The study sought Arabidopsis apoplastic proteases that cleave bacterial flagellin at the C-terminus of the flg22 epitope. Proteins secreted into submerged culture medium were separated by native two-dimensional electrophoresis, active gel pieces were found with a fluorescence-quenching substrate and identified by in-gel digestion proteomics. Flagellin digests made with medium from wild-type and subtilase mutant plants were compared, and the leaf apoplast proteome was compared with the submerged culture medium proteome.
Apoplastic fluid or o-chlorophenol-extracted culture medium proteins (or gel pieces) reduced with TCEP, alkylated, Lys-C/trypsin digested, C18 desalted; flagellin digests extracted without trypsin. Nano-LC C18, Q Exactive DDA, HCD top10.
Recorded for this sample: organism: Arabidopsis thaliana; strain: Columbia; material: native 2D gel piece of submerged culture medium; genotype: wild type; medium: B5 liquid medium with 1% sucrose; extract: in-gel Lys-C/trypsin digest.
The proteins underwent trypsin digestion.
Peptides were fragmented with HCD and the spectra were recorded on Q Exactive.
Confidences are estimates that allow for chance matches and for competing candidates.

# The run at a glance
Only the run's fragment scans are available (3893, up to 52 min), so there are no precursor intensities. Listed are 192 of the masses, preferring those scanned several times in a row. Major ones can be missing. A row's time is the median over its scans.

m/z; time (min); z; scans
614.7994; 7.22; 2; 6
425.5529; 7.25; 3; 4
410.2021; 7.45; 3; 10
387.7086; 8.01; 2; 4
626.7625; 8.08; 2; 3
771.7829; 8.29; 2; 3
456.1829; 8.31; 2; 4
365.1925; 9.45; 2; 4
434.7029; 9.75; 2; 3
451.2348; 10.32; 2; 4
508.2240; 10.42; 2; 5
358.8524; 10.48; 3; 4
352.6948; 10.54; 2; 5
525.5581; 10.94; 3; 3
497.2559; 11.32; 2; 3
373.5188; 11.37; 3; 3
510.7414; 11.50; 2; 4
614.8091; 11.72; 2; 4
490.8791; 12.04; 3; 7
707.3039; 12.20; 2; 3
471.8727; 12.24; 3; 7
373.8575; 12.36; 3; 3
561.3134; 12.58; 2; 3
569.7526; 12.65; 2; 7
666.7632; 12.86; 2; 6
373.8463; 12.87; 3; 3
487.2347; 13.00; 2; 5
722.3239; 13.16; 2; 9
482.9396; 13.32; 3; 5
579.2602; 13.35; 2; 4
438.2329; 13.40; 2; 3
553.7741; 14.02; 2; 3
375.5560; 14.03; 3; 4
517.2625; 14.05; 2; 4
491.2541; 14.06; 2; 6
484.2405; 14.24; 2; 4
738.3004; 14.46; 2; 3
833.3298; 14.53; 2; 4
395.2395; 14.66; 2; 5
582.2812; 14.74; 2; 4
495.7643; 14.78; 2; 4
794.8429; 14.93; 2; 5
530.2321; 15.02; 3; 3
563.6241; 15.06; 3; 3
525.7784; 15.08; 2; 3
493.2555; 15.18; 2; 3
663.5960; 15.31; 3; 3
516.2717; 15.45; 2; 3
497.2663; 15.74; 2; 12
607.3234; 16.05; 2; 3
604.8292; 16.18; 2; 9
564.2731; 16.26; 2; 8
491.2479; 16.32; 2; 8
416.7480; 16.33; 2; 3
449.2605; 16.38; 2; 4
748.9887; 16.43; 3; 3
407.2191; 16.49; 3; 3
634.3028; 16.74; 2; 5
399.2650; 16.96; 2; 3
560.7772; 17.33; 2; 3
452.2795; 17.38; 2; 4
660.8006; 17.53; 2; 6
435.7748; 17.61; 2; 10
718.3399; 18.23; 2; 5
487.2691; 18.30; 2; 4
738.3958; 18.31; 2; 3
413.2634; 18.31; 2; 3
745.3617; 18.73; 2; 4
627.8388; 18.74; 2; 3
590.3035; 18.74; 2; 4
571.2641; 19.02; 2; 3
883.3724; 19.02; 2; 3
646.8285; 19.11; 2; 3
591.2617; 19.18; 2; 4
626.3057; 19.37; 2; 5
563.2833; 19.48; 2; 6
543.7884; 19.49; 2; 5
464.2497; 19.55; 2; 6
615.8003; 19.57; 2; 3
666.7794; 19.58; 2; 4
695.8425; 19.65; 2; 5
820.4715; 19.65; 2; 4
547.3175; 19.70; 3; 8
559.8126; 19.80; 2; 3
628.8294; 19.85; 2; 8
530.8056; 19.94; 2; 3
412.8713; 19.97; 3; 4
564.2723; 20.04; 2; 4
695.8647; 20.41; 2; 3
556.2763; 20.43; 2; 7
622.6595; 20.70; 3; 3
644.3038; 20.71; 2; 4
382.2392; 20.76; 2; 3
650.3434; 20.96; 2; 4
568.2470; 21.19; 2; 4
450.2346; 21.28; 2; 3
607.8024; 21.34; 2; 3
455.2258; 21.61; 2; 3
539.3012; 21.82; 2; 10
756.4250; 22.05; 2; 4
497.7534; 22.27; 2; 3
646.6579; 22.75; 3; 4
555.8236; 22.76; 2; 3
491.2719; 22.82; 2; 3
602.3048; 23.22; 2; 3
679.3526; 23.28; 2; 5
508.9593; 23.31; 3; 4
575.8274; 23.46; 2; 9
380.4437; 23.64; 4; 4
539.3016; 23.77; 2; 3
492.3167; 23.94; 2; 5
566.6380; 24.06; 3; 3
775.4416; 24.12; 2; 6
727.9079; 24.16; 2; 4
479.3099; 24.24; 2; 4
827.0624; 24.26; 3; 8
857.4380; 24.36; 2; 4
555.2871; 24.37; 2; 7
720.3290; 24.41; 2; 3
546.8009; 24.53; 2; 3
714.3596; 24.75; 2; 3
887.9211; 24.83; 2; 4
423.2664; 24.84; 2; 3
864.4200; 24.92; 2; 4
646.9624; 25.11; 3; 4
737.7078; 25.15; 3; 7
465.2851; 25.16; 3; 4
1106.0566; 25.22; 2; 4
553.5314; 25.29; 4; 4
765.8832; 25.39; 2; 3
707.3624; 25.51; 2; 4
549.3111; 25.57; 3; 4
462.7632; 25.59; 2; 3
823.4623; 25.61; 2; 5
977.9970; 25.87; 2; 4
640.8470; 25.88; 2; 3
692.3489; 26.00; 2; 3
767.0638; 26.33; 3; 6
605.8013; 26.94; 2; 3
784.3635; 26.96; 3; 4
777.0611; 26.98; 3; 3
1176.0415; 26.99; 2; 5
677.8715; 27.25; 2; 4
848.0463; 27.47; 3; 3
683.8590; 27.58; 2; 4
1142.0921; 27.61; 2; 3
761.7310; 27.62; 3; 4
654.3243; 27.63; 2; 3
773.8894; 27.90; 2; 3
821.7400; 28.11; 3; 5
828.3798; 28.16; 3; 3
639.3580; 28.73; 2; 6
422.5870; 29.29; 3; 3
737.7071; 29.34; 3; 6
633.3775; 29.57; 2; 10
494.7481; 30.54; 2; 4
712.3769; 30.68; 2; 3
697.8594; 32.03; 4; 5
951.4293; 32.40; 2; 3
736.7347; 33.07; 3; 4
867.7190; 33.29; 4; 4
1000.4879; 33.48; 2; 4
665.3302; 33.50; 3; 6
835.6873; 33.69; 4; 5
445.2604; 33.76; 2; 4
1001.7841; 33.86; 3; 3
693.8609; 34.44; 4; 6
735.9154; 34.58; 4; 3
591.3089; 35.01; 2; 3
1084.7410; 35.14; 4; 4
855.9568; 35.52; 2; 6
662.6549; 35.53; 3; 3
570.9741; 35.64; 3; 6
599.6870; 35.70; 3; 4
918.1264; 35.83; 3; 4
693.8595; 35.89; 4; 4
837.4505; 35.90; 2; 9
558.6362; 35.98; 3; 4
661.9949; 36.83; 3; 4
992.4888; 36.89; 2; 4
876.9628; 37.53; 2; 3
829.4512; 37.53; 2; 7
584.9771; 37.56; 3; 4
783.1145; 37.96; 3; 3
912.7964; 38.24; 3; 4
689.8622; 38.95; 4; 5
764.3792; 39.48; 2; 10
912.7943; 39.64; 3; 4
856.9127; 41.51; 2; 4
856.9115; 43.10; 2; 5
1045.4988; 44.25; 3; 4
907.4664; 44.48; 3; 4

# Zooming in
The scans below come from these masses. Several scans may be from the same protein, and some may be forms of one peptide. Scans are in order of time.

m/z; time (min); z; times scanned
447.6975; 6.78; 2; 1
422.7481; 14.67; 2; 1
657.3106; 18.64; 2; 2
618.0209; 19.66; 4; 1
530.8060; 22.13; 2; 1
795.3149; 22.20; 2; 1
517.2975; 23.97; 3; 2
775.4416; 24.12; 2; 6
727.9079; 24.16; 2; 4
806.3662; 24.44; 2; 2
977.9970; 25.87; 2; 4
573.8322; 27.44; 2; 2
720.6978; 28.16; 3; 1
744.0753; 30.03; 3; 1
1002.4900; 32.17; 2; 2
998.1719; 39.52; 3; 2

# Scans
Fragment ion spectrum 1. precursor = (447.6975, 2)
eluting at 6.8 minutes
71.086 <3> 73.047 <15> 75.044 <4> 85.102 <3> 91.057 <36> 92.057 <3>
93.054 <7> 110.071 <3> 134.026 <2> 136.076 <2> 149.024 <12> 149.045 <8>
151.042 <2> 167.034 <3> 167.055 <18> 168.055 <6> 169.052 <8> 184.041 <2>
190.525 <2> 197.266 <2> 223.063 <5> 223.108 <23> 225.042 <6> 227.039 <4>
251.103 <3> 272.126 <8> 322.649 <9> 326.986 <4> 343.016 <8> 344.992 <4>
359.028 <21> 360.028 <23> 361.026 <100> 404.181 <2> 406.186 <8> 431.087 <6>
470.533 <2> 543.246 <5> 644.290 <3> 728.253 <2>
Ion assignments:
mz,ion
406.186,y3 +C(cam)AR
543.246,y4 +H
272.126,y4++
644.290,y5 +T
322.649,y5++
404.181,y6++ +Y
251.103,b2 +SY
223.108,a2
110.071,imm H
136.076,imm Y
Suggested sequence: SYTHC(cam)AR
Reliability: 98%

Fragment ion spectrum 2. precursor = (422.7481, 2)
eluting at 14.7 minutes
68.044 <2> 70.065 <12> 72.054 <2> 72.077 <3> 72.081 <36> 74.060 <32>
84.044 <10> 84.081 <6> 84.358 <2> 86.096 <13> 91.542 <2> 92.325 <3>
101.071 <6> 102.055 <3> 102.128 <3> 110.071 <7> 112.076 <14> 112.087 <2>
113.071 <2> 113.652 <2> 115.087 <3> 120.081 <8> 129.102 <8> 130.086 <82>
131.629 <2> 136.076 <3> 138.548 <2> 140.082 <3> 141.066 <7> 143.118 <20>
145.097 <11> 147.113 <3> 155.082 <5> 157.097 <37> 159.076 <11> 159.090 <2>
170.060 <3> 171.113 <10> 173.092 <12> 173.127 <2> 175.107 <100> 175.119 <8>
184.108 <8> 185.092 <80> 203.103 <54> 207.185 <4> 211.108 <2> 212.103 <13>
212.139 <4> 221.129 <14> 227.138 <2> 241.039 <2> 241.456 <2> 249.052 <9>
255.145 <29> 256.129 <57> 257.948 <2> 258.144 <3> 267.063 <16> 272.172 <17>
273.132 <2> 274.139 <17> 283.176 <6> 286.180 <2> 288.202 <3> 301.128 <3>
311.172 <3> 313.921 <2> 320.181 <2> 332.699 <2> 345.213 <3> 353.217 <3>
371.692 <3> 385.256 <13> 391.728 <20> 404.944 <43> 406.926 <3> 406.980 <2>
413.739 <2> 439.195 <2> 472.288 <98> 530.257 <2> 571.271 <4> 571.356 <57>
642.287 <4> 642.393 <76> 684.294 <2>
Ion assignments:
mz,ion
175.119,y1 +R
272.172,y2 +P
385.256,y3 +L
472.288,y4 +S
571.356,y5 +V
286.180,y5++
642.393,y6 +A
203.103,b2 +TT
274.139,b3 +A
255.145,y2-NH3
185.092,b2-H2O
256.129,b3-H2O
74.060,a1
175.107,a2
413.739,p-H2O++
143.118,int(AV-CO)
145.097,int(TA-CO)
155.082,int(TA-H2O)
171.113,int(AV)
173.092,int(TA)
258.144,int(AVS)
70.065,imm P
72.081,imm V
86.096,imm L/I
112.087,imm R-NH3
Suggested sequence: TTAVSLPR
Reliability: 99%

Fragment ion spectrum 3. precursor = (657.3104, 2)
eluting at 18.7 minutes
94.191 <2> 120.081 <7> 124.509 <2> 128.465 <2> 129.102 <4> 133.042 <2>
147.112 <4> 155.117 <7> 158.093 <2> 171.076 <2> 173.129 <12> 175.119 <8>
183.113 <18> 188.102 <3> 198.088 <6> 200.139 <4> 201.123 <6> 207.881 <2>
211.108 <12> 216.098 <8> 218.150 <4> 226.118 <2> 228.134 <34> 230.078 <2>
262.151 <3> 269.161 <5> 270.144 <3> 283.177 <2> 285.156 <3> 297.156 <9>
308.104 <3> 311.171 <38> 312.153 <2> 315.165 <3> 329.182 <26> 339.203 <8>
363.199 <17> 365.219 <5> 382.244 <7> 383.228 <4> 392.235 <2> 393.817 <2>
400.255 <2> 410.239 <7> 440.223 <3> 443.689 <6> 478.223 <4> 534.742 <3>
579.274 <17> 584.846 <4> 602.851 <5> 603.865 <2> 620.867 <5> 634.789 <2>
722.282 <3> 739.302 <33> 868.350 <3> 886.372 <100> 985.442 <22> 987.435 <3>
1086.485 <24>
Ion assignments:
mz,ion
175.119,y1 +R
262.151,y2 +S
363.199,y3 +T
478.223,y4 +D
579.274,y5 +T
739.302,y6 +C(cam)
886.372,y7 +F
443.689,y7++
985.442,y8 +V
1086.485,y9 +T
228.134,b2 +LN
329.182,b3 +T
158.093,y1-NH3
722.282,y6-NH3
534.742,y9-H2O++
211.108,b2-NH3
311.171,b3-H2O
312.153,b3-NH3
410.239,b4-H2O
200.139,a2
173.129,int(TV-CO)
183.113,int(TV-H2O)
188.102,int(NT-CO)
198.088,int(NT-H2O)
201.123,int(TV)
216.098,int(NT)
297.156,int(NTV-H2O)
308.104,int(FC(cam))
315.165,int(NTV)
120.081,imm F
133.042,imm C(cam)
Suggested sequence: LNTVFC(cam)TDTSR
Reliability: 99%

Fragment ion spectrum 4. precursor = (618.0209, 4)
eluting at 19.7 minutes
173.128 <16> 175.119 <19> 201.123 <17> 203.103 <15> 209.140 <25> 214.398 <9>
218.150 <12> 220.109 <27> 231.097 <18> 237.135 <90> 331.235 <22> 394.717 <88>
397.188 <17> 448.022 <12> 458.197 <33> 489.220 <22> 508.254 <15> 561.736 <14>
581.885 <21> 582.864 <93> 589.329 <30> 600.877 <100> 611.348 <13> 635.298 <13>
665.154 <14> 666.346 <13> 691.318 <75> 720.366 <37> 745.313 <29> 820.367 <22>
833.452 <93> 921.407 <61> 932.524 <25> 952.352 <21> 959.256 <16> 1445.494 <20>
Ion assignments: nothing assigned
Suggested sequence: unidentified

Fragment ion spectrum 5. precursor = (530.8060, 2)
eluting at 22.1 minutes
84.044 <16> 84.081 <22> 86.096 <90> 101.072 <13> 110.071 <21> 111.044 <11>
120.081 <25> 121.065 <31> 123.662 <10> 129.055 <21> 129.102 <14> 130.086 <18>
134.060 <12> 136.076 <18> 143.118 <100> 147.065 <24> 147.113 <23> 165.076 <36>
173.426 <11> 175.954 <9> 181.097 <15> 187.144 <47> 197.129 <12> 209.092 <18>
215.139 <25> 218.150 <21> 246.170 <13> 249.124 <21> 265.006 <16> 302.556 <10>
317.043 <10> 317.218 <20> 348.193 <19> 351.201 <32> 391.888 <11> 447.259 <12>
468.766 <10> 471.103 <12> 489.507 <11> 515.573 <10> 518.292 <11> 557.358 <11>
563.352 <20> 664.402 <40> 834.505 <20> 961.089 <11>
Ion assignments:
mz,ion
147.113,y1 +K
218.150,y2 +A
317.218,y3 +V
563.352,y5 +FV
664.402,y6 +T
834.505,y8 +GI
129.102,y1-H2O
130.086,y1-NH3
209.092,b2-H2O
348.193,int(TFV)
447.259,int(TFVV)
84.044,imm E-H2O
84.081,imm K-NH3
86.096,imm L/I
120.081,imm F
Suggested sequence: EPGITFVVAK
Reliability: 99%

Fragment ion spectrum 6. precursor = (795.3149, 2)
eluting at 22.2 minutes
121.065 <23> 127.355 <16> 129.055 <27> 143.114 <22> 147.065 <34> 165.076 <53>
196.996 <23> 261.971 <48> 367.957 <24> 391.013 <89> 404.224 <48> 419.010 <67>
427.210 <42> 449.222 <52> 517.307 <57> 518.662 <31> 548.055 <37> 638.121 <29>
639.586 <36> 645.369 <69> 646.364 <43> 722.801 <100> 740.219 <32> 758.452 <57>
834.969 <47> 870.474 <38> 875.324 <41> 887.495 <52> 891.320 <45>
Ion assignments:
mz,ion
427.210,y3 +DHR
Suggested sequence: GHC(cam)YWC(cam)GNQDHR
Reliability: 55%

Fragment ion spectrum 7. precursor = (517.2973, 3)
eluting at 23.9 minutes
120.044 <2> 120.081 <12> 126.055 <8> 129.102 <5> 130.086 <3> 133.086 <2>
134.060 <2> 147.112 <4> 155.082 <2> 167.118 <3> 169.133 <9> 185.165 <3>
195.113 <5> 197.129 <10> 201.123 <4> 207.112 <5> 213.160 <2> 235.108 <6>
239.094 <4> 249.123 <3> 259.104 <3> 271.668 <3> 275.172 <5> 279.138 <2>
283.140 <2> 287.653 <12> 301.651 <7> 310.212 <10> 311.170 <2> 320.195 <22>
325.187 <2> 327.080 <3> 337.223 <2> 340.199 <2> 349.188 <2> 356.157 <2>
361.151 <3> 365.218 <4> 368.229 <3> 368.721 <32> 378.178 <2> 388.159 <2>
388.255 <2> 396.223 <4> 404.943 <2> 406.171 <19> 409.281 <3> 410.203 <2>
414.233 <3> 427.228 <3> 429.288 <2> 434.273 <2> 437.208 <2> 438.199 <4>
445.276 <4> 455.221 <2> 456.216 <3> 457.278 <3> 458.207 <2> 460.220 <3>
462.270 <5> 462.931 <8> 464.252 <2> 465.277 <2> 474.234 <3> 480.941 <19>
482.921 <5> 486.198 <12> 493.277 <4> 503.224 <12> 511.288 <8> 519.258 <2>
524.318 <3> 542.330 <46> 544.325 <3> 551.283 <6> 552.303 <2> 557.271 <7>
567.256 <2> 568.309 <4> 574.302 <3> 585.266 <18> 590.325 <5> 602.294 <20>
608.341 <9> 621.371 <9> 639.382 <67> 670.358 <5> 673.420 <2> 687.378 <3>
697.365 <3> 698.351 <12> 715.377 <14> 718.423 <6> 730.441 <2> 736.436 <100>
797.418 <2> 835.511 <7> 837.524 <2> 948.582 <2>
Ion assignments:
mz,ion
147.112,y1 +K
275.172,y3 +GA
388.255,y4 +I
445.276,y5 +G
542.330,y6 +P
271.668,y6++
639.382,y7 +P
320.195,y7++
736.436,y8 +P
368.721,y8++
835.511,y9 +V
948.582,y10 +L
235.108,b2 +FS
406.171,b4 +GN
503.224,b5 +P
602.294,b6 +V
715.377,b7 +L
129.102,y1-H2O
130.086,y1-NH3
201.123,y2-NH3
621.371,y13-NH3++
388.159,b4-H2O
486.198,b5-NH3
585.266,b6-NH3
697.365,b7-H2O
698.351,b7-NH3
797.418,b8-NH3
207.112,a2
378.178,a4
574.302,a6
687.378,a7
511.288,p-H2O+++
155.082,int(PG)
167.118,int(PP-CO)
169.133,int(PV-CO)
185.165,int(VL-CO)
195.113,int(PP)
197.129,int(PV)
213.160,int(VL)
259.104,int(SGN)
310.212,int(PVL)
311.170,int(NPV)
325.187,int(PGIG)
349.188,int(PPPG)
356.157,int(SGNP)
365.218,int(PPGI)
396.223,int(PGIGA)
409.281,int(PVLV)
462.270,int(PPPGI)
493.277,int(PPGIGA)
120.081,imm F
Suggested sequence: FSGNPVLVPPPGIGAK
Reliability: 99%

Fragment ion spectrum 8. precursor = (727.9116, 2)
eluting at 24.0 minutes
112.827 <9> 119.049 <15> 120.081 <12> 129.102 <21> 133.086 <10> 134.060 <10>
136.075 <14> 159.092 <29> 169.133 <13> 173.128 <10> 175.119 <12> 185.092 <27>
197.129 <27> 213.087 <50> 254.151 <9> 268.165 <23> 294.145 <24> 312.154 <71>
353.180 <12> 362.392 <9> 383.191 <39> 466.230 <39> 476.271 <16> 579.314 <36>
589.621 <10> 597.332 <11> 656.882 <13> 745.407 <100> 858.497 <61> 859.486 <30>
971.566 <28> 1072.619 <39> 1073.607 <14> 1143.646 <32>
Ion assignments:
mz,ion
476.271,y4
745.407,y7 +PTA
858.497,y8 +L
971.566,y9 +I
1072.619,y10 +T
1143.646,y11 +A
213.087,b2 +DP
312.154,b3 +V
383.191,b4 +A
597.332,b6 +TI
129.102,y1-H2O
294.145,b3-H2O
466.230,b5-H2O
579.314,b6-H2O
185.092,a2
169.133,int(PV-CO)
197.129,int(PV)
268.165,int(PVA)
Suggested sequence: DPVATILPTATVEK
Reliability: 99%

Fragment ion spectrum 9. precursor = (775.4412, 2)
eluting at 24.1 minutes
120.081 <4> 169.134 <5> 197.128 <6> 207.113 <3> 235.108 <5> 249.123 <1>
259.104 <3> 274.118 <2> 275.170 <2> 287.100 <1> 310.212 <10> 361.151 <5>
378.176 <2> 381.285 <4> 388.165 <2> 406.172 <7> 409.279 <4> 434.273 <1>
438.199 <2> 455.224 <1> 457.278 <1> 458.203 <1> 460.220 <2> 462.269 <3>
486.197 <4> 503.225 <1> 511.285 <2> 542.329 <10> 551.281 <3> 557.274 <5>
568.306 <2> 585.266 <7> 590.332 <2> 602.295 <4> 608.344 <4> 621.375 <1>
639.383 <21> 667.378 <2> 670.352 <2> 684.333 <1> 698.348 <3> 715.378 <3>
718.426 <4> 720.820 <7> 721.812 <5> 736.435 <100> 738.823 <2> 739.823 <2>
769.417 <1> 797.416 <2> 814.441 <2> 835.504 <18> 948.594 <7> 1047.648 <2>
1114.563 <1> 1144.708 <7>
Same neutral mass as scan 7, at another charge and at about the same time. The peaks in common include that scan's b6, b7, y3, y6, y7, y8, y9 and y10.
Ion assignments:
mz,ion
275.170,y3 +GAK
542.329,y6 +PGI
639.383,y7 +P
736.435,y8 +P
835.504,y9 +V
948.594,y10 +L
1047.648,y11 +V
1144.708,y12 +P
235.108,b2 +FS
406.172,b4 +GN
503.225,b5 +P
602.295,b6 +V
715.378,b7 +L
814.441,b8 +V
274.118,b3-H2O
388.165,b4-H2O
486.197,b5-NH3
585.266,b6-NH3
698.348,b7-NH3
797.416,b8-NH3
207.113,a2
378.176,a4
169.134,int(PV-CO)
197.128,int(PV)
259.104,int(SGN)
310.212,int(PVL)
409.279,int(PVLV)
462.269,int(PPPGI)
120.081,imm F
Suggested sequence: FSGNPVLVPPPGIGAK
Reliability: 99%

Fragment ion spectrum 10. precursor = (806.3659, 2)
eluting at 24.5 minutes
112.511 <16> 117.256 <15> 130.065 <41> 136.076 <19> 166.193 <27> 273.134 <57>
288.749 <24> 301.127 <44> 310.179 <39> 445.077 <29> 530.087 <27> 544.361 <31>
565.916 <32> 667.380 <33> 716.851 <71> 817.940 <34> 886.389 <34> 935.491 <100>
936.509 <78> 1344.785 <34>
Ion assignments:
mz,ion
310.179,y2 +YK
667.380,y5 +PLF
935.491,y8 +PNG
301.127,b2 +NW
273.134,a2
136.076,imm Y
Suggested sequence: NWM(ox)NDPNGPLFYK
Reliability: 90%

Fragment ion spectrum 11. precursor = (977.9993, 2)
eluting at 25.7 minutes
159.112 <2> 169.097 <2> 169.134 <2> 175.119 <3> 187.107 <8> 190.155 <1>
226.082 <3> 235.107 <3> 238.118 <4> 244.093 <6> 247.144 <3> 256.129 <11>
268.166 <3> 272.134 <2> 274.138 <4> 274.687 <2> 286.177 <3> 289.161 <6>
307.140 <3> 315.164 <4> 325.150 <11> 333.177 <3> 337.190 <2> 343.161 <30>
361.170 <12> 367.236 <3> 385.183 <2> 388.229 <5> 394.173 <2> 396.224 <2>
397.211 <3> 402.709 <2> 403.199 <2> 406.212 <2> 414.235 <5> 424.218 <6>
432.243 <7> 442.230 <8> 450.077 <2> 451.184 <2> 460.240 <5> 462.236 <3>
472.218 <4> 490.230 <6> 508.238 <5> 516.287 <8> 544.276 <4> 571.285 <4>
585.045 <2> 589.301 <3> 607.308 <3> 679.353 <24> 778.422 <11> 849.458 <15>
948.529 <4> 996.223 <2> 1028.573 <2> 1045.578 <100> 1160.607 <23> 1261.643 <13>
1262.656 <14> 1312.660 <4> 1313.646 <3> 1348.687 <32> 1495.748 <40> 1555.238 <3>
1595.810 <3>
Ion assignments:
mz,ion
175.119,y1 +R
289.161,y2 +N
388.229,y3 +V
516.287,y4 +Q
679.353,y5 +Y
778.422,y6 +V
849.458,y7 +A
948.529,y8 +V
1045.578,y9 +P
1160.607,y10 +D
1261.643,y11 +T
1348.687,y12 +S
1495.748,y13 +F
187.107,b2 +VS
274.138,b3 +S
361.170,b4 +S
460.240,b5 +V
607.308,b6 +F
272.134,y2-NH3
169.097,b2-H2O
256.129,b3-H2O
343.161,b4-H2O
442.230,b5-H2O
589.301,b6-H2O
159.112,a2
333.177,a4
432.243,a5
235.107,int(FS)
247.144,int(VF)
268.166,int(PVA)
367.236,int(PVAV)
451.184,int(FSTD)
462.236,int(AVYQ)
1262.656,y11 isotope
Suggested sequence: VSSSVFSTDPVAVYQVNR
Reliability: 99%

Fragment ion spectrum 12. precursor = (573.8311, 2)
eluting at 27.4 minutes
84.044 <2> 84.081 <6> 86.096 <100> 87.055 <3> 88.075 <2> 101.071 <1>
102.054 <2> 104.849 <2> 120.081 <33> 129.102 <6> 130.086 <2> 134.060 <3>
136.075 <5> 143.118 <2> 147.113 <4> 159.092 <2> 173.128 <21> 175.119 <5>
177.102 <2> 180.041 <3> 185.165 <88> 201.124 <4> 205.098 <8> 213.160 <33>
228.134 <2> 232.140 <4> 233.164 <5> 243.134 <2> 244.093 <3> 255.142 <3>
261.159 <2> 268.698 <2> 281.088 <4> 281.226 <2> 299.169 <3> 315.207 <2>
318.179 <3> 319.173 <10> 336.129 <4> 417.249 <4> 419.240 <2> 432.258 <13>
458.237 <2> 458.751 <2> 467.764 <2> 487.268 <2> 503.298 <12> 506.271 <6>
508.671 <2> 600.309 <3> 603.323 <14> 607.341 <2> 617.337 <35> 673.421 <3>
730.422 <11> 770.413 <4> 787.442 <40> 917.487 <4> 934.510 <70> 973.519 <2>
Ion assignments:
mz,ion
175.119,y1 +R
232.140,y2 +G
319.173,y3 +S
432.258,y4 +L
503.298,y5 +A
617.337,y6 +N
730.422,y7 +L
787.442,y8 +G
934.510,y9 +F
467.764,y9++
213.160,b2 +VI
417.249,b4 +FG
600.309,y6-NH3
770.413,y8-NH3
917.487,y9-NH3
458.751,y9-H2O++
185.165,a2
173.128,int(LS-CO)
177.102,int(FG-CO)
201.124,int(LS)
205.098,int(FG)
228.134,int(LN)
233.164,int(IF-CO)
261.159,int(IF)
299.169,int(LNA)
318.179,int(IFG)
86.096,imm L/I
87.055,imm N
120.081,imm F
Suggested sequence: VIFGLNALSGR
Reliability: 90%

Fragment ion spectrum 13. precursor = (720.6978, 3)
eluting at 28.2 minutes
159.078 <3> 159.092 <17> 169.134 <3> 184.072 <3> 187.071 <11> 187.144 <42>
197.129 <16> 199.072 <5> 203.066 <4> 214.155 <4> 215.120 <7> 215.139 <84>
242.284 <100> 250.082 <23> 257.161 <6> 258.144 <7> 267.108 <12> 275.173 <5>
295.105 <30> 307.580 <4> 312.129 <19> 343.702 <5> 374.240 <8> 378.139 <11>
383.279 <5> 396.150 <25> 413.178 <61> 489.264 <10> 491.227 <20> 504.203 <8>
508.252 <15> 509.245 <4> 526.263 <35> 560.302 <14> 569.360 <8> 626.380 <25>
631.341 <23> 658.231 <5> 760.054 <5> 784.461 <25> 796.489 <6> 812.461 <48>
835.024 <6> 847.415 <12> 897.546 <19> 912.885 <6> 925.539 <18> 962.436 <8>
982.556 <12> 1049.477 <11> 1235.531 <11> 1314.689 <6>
Ion assignments:
mz,ion
275.173,y2 +QK
374.240,y3 +V
489.264,y4 +D
560.302,y5 +A
631.341,y6 +A
847.415,y8 +SE
962.436,y9 +D
1049.477,y10 +S
1235.531,y12 +GE
383.279,b3 +RIL
569.360,b4 +W
626.380,b5 +G
812.461,b6 +W
925.539,b7 +I
982.556,b8 +G
257.161,y2-H2O
258.144,y2-NH3
784.461,a6
897.546,a7
159.092,imm W
Suggested sequence: RILWGWIGESDSEAADVQK
Reliability: 99%

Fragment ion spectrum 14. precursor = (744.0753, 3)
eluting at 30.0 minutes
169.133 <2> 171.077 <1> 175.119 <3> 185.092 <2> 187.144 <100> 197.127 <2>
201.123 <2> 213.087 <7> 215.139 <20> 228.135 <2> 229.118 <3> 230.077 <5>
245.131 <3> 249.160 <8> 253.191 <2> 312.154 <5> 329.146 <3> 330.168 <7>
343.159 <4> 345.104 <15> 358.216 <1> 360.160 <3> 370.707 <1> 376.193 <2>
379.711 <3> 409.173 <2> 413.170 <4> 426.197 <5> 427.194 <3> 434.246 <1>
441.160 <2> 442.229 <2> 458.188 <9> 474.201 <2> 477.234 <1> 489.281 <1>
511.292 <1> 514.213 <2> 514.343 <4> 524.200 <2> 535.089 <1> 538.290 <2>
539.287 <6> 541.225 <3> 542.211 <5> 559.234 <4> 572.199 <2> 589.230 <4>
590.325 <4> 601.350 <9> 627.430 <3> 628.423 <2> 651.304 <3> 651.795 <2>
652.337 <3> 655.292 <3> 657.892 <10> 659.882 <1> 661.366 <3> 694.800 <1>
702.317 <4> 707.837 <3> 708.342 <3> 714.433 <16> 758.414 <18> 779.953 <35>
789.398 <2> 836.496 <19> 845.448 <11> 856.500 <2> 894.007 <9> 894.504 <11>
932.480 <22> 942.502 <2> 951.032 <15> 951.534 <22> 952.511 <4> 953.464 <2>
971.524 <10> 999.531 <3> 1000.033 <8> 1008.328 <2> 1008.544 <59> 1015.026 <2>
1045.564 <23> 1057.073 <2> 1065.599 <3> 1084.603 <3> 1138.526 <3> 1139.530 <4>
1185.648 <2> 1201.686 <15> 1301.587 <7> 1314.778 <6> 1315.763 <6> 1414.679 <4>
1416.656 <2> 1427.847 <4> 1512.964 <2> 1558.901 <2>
Ion assignments: nothing assigned
Suggested sequence: unidentified
A peptide near this m/z would explain some peaks: LYPDVNIIYADYHNSLYR, charge 3, m/z 743.70; its peaks: y1 175.119, y5 652.337, y6 789.398, y9 1138.526, y10 1301.587, y11 1414.679

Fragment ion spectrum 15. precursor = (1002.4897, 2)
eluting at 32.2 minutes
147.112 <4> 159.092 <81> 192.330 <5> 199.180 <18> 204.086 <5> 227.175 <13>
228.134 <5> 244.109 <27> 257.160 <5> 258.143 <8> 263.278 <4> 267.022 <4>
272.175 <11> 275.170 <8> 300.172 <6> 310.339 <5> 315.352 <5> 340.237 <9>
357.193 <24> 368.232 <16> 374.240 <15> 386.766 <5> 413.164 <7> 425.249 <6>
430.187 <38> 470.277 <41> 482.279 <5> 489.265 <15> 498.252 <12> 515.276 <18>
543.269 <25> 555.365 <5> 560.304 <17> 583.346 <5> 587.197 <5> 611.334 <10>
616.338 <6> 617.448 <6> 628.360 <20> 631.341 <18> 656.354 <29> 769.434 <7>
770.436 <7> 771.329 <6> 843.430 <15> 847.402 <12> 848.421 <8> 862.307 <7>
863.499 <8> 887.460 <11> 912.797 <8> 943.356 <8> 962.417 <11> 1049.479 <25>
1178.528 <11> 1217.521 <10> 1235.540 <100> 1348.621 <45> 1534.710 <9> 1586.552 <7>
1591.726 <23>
Against scan 13, the neutral mass is about 156.11 Da lighter. Shared peaks include scan 13's y2, y3, y4, y5, y6, y8, y10 and y12. Shifted by that mass: that scan's b3 to 227.175 (b2 here), b5 to 470.277 (b4 here), b6 to 656.354 (b5 here), b7 to 769.434 (b6 here).
Ion assignments:
mz,ion
147.112,y1 +K
275.170,y2 +Q
374.240,y3 +V
489.265,y4 +D
560.304,y5 +A
631.341,y6 +A
847.402,y8 +SE
1049.479,y10 +SD
1178.528,y11 +E
1235.540,y12 +G
1348.621,y13 +I
1534.710,y14 +W
1591.726,y15 +G
227.175,b2 +IL
470.277,b4 +WG
656.354,b5 +W
769.434,b6 +I
257.160,y2-H2O
258.143,y2-NH3
543.269,y5-NH3
1217.521,y12-H2O
199.180,a2
628.360,a5
228.134,int(VQ)
244.109,int(WG)
272.175,int(LW-CO)
300.172,int(LW)
357.193,int(LWG)
430.187,int(WGW)
159.092,imm W
Suggested sequence: ILWGWIGESDSEAADVQK
Reliability: 99%

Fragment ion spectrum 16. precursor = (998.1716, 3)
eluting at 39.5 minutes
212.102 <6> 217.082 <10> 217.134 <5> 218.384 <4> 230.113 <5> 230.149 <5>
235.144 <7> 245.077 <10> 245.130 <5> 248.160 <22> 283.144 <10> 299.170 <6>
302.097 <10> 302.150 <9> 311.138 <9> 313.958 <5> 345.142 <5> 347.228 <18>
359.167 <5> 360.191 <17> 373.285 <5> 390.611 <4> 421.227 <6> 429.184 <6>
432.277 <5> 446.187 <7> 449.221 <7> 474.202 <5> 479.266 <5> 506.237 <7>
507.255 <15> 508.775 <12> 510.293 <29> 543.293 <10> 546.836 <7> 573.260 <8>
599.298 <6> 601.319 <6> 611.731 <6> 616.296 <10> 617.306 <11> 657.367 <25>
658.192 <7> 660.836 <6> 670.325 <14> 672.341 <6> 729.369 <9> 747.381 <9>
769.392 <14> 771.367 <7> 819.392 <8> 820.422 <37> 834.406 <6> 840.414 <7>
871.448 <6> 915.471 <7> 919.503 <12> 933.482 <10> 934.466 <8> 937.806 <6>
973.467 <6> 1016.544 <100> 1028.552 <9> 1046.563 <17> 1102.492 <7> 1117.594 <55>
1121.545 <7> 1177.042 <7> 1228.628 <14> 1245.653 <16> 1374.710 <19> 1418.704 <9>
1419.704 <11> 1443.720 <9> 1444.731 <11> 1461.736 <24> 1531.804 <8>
Ion assignments:
mz,ion
248.160,y2 +TK
347.228,y3 +V
510.293,y4 +Y
657.367,y5 +F
820.422,y6 +Y
919.503,y7 +V
1016.544,y8 +P
508.775,y8++
1245.653,y10 +QT
1374.710,y11 +E
1461.736,y12 +S
299.170,b4
543.293,b6 +PF
747.381,b8 +GF
834.406,b9 +S
933.482,b10 +V
1046.563,b11 +L
1117.594,b12 +A
1418.704,b15 +DEG
230.149,y2-H2O
1228.628,y10-NH3
1443.720,y12-H2O
729.369,b8-H2O
915.471,b10-H2O
1028.552,b11-H2O
212.102,int(QT-H2O)
217.082,int(SE)
217.134,int(PF-CO)
230.113,int(QT)
245.077,int(DE)
245.130,int(PF)
283.144,int(YF-CO)
302.097,int(DEG)
302.150,int(GPF)
311.138,int(YF)
345.142,int(SEQ)
360.191,int(PVY)
446.187,int(SEQT)
449.221,int(PFGF)
474.202,int(YFY)
670.325,int(PVYFY)
769.392,int(PVYFYV)
1419.704,b15 isotope
1444.731,y12-H2O isotope
Suggested sequence: GALGPFGFSVLADEGLSEQTPVYFYVTK
Reliability: 99%

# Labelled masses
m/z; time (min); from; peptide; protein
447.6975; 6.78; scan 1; SYTHC(cam)AR; At5g34940
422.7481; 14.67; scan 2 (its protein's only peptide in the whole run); TTAVSLPR; LTPG20 (rests on one peptide)
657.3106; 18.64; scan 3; LNTVFC(cam)TDTSR; BFRUCT3
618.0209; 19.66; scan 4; unknown; -
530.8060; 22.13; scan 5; EPGITFVVAK; APA1
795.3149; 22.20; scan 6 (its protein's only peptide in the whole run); GHC(cam)YWC(cam)GNQDHR (uncertain); Putative CCHC-type zinc finger protein (Q9SKG2), if the peptide is right (rests on one peptide)
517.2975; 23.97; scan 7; FSGNPVLVPPPGIGAK; BFRUCT3
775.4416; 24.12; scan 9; FSGNPVLVPPPGIGAK; BFRUCT3
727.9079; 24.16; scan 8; DPVATILPTATVEK; CRSP
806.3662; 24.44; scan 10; NWM(ox)NDPNGPLFYK; BFRUCT3 (or a close relative)
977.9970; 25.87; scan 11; VSSSVFSTDPVAVYQVNR; FLA7
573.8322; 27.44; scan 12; VIFGLNALSGR; At5g34940
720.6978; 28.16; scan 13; RILWGWIGESDSEAADVQK; BFRUCT3
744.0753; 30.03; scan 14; unknown; -
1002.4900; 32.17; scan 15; ILWGWIGESDSEAADVQK; BFRUCT3
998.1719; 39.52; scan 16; GALGPFGFSVLADEGLSEQTPVYFYVTK; BFRUCT3

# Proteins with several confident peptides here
- Scans 1 and 12: 2 peptides of Heparanase-like protein 3 (At5g34940, Q9FZP1, Arabidopsis thaliana). These scans cover residues 153-163 and 407-413 of its 536 residues.
- Scans 3, 7, 9, 10, 13, 15 and 16: 6 peptides of Acid beta-fructofuranosidase 3, vacuolar (BFRUCT3, Q43348, Arabidopsis thaliana). These scans cover residues 116-128, 225-240, 386-404, 504-531 and 537-547 of its 648 residues. 1 of the peptides could also come from a close relative.